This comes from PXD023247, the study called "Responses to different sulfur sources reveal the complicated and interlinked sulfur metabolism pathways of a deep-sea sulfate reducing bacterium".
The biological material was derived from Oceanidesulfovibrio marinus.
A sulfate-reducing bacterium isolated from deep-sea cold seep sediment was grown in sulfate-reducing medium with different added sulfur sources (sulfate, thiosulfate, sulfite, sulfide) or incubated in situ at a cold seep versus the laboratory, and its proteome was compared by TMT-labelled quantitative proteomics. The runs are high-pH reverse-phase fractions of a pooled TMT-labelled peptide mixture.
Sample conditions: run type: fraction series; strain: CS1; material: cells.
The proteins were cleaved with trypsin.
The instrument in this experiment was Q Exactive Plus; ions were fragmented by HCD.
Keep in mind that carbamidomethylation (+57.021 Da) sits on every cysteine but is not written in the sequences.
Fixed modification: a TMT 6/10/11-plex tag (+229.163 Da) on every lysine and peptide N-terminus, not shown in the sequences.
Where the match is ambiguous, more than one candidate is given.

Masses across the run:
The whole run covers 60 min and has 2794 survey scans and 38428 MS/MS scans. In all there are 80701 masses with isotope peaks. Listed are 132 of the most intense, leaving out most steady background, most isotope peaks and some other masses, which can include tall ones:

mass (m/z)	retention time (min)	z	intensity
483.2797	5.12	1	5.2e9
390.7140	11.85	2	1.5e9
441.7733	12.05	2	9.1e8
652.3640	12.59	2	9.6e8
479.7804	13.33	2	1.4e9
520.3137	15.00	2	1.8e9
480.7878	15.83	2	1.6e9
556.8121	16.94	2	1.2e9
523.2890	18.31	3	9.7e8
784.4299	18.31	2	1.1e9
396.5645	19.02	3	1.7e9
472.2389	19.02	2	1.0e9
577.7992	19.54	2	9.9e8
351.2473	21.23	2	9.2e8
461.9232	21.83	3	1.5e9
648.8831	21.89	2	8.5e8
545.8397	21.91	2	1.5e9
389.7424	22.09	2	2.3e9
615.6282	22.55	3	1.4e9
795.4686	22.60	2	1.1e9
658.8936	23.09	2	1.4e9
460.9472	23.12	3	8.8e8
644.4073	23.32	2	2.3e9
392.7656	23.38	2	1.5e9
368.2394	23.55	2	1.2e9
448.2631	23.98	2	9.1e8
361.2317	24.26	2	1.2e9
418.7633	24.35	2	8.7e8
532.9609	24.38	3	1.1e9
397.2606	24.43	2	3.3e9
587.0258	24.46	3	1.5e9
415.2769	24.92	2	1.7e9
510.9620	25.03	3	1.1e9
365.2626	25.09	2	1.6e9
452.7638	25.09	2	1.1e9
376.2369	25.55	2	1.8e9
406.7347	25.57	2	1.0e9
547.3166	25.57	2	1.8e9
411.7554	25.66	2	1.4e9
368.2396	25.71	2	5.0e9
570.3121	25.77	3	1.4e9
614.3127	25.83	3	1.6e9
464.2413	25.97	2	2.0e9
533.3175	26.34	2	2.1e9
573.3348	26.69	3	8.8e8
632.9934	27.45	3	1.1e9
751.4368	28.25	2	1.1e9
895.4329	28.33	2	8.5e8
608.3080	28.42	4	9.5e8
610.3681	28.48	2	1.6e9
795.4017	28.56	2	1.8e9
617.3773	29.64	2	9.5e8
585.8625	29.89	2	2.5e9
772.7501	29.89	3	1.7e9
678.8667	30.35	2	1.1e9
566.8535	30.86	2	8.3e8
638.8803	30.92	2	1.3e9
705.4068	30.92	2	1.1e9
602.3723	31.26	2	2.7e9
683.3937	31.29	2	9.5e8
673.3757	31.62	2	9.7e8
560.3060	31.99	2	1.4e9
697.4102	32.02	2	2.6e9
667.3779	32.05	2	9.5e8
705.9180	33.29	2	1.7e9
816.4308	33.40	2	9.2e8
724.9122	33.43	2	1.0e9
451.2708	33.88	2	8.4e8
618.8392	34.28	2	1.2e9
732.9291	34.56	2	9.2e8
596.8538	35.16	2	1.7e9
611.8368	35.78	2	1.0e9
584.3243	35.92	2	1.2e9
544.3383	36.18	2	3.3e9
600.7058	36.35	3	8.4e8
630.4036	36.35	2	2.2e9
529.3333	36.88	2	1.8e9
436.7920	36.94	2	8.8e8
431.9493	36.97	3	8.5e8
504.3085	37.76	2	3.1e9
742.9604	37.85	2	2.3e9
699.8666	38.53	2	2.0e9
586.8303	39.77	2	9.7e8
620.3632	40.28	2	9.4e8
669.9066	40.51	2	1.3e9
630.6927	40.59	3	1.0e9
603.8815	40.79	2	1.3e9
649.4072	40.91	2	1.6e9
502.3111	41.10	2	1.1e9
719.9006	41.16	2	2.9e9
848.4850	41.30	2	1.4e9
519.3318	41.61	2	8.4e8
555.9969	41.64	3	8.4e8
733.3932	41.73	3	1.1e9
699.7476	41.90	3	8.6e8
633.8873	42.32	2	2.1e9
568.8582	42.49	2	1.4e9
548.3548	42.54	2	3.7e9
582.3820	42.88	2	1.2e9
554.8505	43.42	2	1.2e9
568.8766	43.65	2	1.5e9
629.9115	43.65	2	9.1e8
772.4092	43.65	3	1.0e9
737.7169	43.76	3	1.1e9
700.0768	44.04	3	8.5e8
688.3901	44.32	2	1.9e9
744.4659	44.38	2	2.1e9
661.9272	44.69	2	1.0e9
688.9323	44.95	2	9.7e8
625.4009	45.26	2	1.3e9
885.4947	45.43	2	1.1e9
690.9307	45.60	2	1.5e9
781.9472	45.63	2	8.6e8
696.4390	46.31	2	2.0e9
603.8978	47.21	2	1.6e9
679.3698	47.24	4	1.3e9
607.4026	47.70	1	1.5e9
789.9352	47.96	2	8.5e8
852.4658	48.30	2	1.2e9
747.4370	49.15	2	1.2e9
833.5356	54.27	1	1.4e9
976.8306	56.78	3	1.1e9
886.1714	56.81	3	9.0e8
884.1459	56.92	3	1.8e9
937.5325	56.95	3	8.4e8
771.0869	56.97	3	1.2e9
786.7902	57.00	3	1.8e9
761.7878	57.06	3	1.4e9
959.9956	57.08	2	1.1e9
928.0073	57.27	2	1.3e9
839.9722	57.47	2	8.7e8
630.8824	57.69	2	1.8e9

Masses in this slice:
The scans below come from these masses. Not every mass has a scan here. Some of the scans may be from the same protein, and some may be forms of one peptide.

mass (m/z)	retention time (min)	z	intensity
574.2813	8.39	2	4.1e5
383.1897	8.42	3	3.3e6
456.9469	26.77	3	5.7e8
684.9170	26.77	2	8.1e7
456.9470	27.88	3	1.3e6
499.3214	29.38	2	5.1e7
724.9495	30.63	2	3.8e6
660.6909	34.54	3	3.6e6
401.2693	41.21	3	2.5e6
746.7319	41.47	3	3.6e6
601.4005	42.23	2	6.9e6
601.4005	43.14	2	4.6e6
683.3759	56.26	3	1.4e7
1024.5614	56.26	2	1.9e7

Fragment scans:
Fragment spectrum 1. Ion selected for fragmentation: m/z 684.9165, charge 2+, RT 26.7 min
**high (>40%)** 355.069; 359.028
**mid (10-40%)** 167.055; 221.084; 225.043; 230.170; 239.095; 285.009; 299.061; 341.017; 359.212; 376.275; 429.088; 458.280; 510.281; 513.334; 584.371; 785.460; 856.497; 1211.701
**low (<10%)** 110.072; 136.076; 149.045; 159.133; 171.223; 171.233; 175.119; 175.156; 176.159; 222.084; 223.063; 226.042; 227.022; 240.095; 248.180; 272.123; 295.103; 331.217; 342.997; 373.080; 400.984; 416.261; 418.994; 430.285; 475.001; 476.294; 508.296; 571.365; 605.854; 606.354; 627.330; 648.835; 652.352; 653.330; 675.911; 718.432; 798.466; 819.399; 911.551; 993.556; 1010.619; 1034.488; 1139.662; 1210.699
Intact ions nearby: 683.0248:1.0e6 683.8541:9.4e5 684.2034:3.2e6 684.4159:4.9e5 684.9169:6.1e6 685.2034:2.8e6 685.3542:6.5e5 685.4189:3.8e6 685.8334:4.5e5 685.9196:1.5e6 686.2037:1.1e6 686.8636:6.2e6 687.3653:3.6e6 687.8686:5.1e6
Potential peptides:
1. EVLDVAHK, very strong
From: Thiamine-binding protein (DQK91_14970, A0A6P1ZE65)
Peaks accounted for: 110.072: immonium H; 230.170: whole tag; 331.217: a1; 359.212: b1; 376.275: y1; 430.285: a2; 458.280: b2; 513.334: y2; 571.365: b3; 584.371: y3; 675.911: parent-H2O 2+; 785.460: b5; 798.466: y5; 856.497: b6; 911.551: y6; 993.556: b7; 1010.619: y7

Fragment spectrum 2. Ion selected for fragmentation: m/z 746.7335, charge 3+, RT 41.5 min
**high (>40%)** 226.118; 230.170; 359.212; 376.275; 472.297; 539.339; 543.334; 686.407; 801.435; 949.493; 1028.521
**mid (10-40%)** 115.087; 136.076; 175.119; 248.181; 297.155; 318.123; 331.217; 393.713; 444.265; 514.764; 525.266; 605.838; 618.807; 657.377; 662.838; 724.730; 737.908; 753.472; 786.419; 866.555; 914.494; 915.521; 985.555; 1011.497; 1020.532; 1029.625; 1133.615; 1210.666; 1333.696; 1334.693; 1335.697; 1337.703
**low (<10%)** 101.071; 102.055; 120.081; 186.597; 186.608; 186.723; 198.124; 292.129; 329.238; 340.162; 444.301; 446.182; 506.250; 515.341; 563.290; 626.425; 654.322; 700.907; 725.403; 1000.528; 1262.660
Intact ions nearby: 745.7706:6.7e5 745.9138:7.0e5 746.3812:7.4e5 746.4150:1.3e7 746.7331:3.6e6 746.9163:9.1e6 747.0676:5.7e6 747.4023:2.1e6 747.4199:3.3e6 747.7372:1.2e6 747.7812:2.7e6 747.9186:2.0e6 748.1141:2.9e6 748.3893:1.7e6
Potential peptides:
1. VDVNEQNPQALDFYK, very strong
From: GNAT family N-acetyltransferase (E8L03_17630, A0ABX6NIY0)
Peaks accounted for: 101.071: immonium Q; 102.055: immonium E; 120.081: immonium F; 136.076: immonium Y; 198.124: PQ-CO internal; 226.118: PQ internal; 230.170: whole tag; 297.155: PQA internal; 329.238: b1; 340.162: QNP internal; 376.275: y1; 444.265: b2; 515.341: a3; 525.266: PQALD internal; 539.339: y2; 543.334: b3; 605.838: y8 2+; 657.377: b4; 686.407: y3; 786.419: b5; 801.435: y4; 985.555: y6; 1000.528: a7; 1011.497: b7-NH3; 1028.521: b7; 1210.666: y8
Likely interfering peptide: ELAPLLYQCR, charge 2, m/z 746.41; its peaks: 175.119: y1; 472.297: b2; 753.472: b5; 866.555: b6; 949.493: y7; 1020.532: y8; 1029.625: b7; 1133.615: y9

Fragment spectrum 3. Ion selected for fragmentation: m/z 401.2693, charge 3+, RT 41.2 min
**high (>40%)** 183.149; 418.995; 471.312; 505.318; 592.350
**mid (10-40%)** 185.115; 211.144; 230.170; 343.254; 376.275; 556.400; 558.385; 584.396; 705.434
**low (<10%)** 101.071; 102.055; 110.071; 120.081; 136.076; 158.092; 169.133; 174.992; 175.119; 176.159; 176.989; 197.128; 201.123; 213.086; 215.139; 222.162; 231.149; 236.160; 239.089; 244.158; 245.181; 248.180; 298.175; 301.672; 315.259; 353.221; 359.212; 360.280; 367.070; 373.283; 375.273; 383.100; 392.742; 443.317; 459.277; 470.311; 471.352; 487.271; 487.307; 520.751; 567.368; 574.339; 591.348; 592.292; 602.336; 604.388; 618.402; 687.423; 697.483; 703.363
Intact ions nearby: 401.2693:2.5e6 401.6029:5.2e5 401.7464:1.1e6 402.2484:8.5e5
Potential peptides:
1. LLAGLEK, moderate
2. ILAGLEK, very weak
The sequence fits with Ile and with Leu.
From: tRNA (adenine(58)-N(1))-methyltransferase TrmI (DQK91_10115, A0A6P1ZGX2)
Fragments explained for the first candidate: 102.055: immonium E; 230.170: whole tag; 244.158: y2-H2O 2+; 315.259: a1; 343.254: b1; 376.275: y1; 487.307: y2-H2O; 505.318: y2; 556.400: a4; 584.396: b4; 618.402: y3; 697.483: b5

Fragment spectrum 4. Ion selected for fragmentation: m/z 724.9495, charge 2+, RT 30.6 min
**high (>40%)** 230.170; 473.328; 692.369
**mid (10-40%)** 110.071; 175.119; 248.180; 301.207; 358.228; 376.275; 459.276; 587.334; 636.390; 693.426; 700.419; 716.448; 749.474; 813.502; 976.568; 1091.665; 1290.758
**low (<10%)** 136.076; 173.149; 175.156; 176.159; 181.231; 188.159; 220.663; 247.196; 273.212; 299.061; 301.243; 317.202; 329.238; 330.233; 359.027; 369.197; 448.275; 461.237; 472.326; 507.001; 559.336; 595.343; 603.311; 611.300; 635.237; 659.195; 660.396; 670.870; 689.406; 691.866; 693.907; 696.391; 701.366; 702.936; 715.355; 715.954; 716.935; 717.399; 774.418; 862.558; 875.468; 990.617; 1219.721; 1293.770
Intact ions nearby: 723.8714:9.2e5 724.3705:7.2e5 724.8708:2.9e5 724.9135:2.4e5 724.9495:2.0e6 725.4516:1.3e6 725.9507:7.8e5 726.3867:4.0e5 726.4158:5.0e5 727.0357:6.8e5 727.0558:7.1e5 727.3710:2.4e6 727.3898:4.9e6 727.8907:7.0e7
Potential peptides:
1. QTQIIYPK, very strong
From: tRNA (adenine(58)-N(1))-methyltransferase TrmI (DQK91_10115, A0A6P1ZGX2)
Peaks accounted for: 136.076: immonium Y; 230.170: whole tag; 330.233: a1; 358.228: b1; 376.275: y1; 459.276: b2; 473.328: y2; 559.336: a3; 587.334: b3; 636.390: y3; 700.419: b4; 749.474: y4; 813.502: b5; 862.558: y5; 976.568: b6; 990.617: y6; 1091.665: y7

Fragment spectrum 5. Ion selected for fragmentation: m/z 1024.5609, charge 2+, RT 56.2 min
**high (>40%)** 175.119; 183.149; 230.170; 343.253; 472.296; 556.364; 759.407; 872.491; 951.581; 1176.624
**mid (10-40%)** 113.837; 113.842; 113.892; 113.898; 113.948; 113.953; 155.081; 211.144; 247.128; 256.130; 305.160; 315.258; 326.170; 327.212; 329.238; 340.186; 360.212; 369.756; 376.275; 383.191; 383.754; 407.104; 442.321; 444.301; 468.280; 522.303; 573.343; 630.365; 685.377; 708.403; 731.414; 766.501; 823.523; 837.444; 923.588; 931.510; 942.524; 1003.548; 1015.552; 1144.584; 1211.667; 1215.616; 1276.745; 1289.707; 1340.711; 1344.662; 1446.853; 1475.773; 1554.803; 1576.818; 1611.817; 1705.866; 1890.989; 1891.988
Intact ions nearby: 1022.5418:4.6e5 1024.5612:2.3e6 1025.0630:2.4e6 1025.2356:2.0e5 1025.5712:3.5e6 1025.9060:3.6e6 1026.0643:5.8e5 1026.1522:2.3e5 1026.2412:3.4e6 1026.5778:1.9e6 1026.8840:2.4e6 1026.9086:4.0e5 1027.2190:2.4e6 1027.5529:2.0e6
Potential peptides:
1. LETGELPLEESVSLFR, very strong
From: Exodeoxyribonuclease 7 small subunit (xseB, A0A6P1ZF82)
Peaks accounted for: 175.119: y1; 183.149: LP-CO internal; 211.144: LP internal; 230.170: whole tag; 305.160: y2-NH3; 315.258: a1; 340.186: ELP internal; 343.253: b1; 444.301: a2; 472.296: b2; 522.303: y4; 573.343: b3; 630.365: b4; 708.403: y6; 731.414: a5; 759.407: b5; 837.444: y7; 872.491: b6; 1015.552: parent-H2O 2+; 1176.624: y10; 1211.667: b9; 1289.707: y11; 1340.711: b10; 1475.773: y13; 1576.818: y14; 1705.866: y15

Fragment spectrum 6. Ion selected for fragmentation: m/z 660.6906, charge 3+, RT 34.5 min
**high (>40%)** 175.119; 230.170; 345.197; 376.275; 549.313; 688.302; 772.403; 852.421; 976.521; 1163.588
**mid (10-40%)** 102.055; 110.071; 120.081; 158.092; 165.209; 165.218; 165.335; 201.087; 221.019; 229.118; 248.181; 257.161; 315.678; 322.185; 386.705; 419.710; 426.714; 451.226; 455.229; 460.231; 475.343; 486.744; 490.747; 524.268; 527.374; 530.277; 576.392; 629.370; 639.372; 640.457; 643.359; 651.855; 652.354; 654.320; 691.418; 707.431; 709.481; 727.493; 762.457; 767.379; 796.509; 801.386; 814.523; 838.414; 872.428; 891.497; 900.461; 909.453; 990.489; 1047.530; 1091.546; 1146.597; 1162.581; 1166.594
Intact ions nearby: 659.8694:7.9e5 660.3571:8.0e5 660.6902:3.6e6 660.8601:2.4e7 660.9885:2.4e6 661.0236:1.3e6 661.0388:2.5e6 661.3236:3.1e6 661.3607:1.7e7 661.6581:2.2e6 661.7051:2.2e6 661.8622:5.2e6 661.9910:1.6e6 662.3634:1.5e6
Potential peptides:
1. VM(+15.99)GPMGTAVEADTVK, moderate
2. VMGPM(+15.99)GTAVEADTVK, very weak
The site of the modification is ambiguous.
From: Thiamine-binding protein (DQK91_14970, A0A6P1ZE65)
Fragments explained for the first candidate: 102.055: immonium E; 230.170: whole tag; 376.275: y1; 475.343: y2; 576.392: y3; 691.418: y4; 762.457: y5; 891.497: y6; 990.489: b8

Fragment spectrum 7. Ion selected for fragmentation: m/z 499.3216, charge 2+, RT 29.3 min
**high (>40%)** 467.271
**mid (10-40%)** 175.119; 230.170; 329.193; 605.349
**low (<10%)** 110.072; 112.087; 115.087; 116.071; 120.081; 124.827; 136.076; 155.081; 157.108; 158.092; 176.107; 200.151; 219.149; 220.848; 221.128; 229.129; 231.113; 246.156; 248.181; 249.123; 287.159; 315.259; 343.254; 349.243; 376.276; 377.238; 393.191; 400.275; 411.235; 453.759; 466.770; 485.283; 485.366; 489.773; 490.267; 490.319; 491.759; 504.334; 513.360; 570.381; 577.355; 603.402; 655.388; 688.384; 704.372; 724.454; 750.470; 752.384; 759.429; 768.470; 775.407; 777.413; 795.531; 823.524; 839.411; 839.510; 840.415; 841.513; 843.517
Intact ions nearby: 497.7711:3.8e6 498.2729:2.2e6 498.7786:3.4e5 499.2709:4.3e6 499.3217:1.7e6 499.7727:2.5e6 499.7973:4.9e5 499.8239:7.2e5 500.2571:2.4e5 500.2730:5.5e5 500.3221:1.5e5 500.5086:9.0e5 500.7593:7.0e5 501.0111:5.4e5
Potential peptides:
1. LGIGPGVR, very strong
From: tRNA (adenine(58)-N(1))-methyltransferase TrmI (DQK91_10115, A0A6P1ZGX2)
Peaks accounted for: 112.087: immonium R-NH3; 157.108: y1-H2O; 158.092: y1-NH3; 175.119: y1; 230.170: whole tag; 315.259: a1; 343.254: b1; 400.275: b2; 411.235: y4-NH3; 485.283: y5; 485.366: a3; 490.319: parent-H2O 2+; 513.360: b3; 570.381: b4; 655.388: y7; 724.454: b6; 795.531: a7; 823.524: b7

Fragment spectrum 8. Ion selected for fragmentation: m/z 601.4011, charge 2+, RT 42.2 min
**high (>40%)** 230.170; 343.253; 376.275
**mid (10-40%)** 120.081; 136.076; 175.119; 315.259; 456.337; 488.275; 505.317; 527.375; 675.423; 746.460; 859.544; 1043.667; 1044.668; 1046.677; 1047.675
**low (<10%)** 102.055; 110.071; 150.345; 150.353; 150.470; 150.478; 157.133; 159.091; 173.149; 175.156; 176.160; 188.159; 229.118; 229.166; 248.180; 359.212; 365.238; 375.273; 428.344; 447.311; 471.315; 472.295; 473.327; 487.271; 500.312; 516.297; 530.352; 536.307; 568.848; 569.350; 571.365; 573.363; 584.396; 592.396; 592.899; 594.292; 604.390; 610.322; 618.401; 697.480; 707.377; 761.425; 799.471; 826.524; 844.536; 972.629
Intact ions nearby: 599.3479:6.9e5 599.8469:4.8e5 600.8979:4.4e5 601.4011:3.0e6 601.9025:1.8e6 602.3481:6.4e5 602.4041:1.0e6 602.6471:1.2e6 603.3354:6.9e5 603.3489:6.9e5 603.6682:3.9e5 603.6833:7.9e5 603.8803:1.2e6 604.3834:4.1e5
Potential peptides:
1. LLAGLEK, moderate
2. ILAGLEK, very weak
The sequence fits with Ile and with Leu.
From: tRNA (adenine(58)-N(1))-methyltransferase TrmI (DQK91_10115, A0A6P1ZGX2)
Fragments explained for the first candidate: 102.055: immonium E; 230.170: whole tag; 315.259: a1; 343.253: b1; 376.275: y1; 428.344: a2; 456.337: b2; 505.317: y2; 527.375: b3; 584.396: b4; 592.396: parent-H2O 2+; 592.899: parent-H2O 2+ 13C; 618.401: y3; 675.423: y4; 697.480: b5; 746.460: y5; 826.524: b6; 859.544: y6

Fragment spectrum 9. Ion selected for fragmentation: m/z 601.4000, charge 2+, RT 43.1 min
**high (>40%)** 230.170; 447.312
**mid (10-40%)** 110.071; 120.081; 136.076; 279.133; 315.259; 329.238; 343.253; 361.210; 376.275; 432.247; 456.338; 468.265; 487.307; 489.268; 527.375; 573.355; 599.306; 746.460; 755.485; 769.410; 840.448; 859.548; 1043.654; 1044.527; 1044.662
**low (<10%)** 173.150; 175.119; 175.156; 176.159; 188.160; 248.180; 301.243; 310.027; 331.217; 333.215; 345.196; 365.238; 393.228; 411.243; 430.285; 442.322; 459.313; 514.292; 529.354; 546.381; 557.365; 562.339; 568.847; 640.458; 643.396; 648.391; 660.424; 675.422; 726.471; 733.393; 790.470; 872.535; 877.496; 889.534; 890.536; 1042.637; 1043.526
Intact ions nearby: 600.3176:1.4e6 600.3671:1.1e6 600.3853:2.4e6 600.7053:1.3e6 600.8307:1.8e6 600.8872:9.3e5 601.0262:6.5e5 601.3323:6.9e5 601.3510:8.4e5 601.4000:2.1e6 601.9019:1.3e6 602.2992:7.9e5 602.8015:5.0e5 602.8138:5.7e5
Potential peptides:
1. ILALDAK, strong
Peaks accounted for: 230.170: whole tag; 315.259: a1; 343.253: b1; 376.275: y1; 447.312: y2; 456.338: b2; 527.375: b3; 562.339: y3; 640.458: b4; 675.422: y4; 746.460: y5; 755.485: b5; 859.548: y6
Likely interfering peptide: GVLGLGYLHNGLK, charge 3, m/z 600.37; its peaks: 546.381: y3; 660.424: y4; 726.471: b6; 889.534: b7

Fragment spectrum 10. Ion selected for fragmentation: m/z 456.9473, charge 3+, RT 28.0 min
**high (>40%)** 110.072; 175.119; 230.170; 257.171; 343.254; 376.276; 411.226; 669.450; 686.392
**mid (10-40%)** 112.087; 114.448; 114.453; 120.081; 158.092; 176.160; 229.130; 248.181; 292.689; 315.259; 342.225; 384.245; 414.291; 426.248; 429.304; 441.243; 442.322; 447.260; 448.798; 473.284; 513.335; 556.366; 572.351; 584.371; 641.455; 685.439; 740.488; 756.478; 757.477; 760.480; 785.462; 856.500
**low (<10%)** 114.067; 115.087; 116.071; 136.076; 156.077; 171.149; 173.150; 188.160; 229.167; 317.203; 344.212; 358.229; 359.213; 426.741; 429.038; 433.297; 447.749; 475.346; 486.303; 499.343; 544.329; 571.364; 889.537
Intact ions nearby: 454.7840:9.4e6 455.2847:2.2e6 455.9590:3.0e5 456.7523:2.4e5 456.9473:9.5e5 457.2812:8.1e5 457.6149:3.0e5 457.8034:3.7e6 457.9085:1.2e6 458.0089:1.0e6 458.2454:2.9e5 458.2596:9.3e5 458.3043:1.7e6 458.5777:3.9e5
Same neutral mass as scan 1, at another charge. The peaks in common include scan 1's b1, b3, b5, b6, y1, y2 and y3.
Potential peptides:
1. EVLDVAHK, very strong
From: Thiamine-binding protein (DQK91_14970, A0A6P1ZE65)
Peaks accounted for: 110.072: immonium H; 230.170: whole tag; 257.171: y2 2+; 292.689: y3 2+; 342.225: y4 2+; 359.213: b1; 376.276: y1; 513.335: y2; 571.364: b3; 584.371: y3; 686.392: b4; 785.462: b5; 856.500: b6

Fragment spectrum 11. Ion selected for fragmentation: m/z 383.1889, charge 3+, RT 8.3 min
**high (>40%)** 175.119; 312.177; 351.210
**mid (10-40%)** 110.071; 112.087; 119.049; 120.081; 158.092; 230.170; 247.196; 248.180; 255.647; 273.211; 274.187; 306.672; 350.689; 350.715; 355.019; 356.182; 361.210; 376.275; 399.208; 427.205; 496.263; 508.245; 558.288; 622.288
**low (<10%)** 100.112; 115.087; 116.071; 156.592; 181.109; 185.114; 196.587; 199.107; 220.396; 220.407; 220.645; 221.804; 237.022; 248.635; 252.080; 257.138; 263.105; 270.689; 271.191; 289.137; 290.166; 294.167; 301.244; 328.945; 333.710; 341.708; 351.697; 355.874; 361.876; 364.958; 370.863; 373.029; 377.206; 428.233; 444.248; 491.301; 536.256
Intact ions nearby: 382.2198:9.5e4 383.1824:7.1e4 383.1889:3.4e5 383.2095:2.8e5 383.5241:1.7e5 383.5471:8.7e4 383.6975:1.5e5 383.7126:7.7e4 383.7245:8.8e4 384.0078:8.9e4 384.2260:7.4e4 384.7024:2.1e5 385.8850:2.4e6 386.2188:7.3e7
Potential peptides:
1. MM(+15.99)NVDHR, strong
2. M(+15.99)MNVDHR, very weak
The site of the modification is ambiguous.
From: Thiamine-binding protein (DQK91_14970, A0A6P1ZE65)
Fragments explained for the first candidate: 110.071: immonium H; 112.087: immonium R-NH3; 156.592: y2 2+; 158.092: y1-NH3; 175.119: y1; 230.170: whole tag; 294.167: y2-H2O; 312.177: y2; 361.210: b1; 427.205: y3; 444.248: b2-CH4SO; 508.245: b2; 558.288: b3-CH4SO; 622.288: b3

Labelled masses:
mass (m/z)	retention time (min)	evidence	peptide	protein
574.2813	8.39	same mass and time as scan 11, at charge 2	MM(+15.99)NVDHR (site uncertain)	Thiamine-binding protein (A0A6P1ZE65)
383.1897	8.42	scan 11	MM(+15.99)NVDHR (site uncertain)	Thiamine-binding protein (A0A6P1ZE65)
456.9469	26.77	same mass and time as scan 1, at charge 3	EVLDVAHK	Thiamine-binding protein (A0A6P1ZE65)
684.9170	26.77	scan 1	EVLDVAHK	Thiamine-binding protein (A0A6P1ZE65)
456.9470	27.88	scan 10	EVLDVAHK	Thiamine-binding protein (A0A6P1ZE65)
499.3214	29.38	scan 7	LGIGPGVR	tRNA (adenine(58)-N(1))-methyltransferase TrmI (A0A6P1ZGX2)
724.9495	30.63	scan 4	QTQIIYPK	tRNA (adenine(58)-N(1))-methyltransferase TrmI (A0A6P1ZGX2)
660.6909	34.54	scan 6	VM(+15.99)GPMGTAVEADTVK (site uncertain)	Thiamine-binding protein (A0A6P1ZE65)
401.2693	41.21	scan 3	LLAGLEK (I or L uncertain)	tRNA (adenine(58)-N(1))-methyltransferase TrmI (A0A6P1ZGX2)
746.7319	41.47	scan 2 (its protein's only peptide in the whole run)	VDVNEQNPQALDFYK	GNAT family N-acetyltransferase (A0ABX6NIY0) (rests on one peptide)
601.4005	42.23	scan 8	LLAGLEK (I or L uncertain)	tRNA (adenine(58)-N(1))-methyltransferase TrmI (A0A6P1ZGX2)
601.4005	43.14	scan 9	ILALDAK	-
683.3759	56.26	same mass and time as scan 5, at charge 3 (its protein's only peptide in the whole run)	LETGELPLEESVSLFR	xseB (rests on one peptide)
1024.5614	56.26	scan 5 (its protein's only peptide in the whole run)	LETGELPLEESVSLFR	xseB (rests on one peptide)

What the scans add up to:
- Scans 1, 6, 10 and 11: 3 peptides of Thiamine-binding protein (DQK91_14970, A0A6P1ZE65). These scans cover residues 37-59 and 74-80 of its 103 residues.
- Scans 3, 4, 7 and 8: 3 peptides of tRNA (adenine(58)-N(1))-methyltransferase TrmI (DQK91_10115, A0A6P1ZGX2). These scans cover residues 76-83, 92-99 and 206-212 of its 312 residues.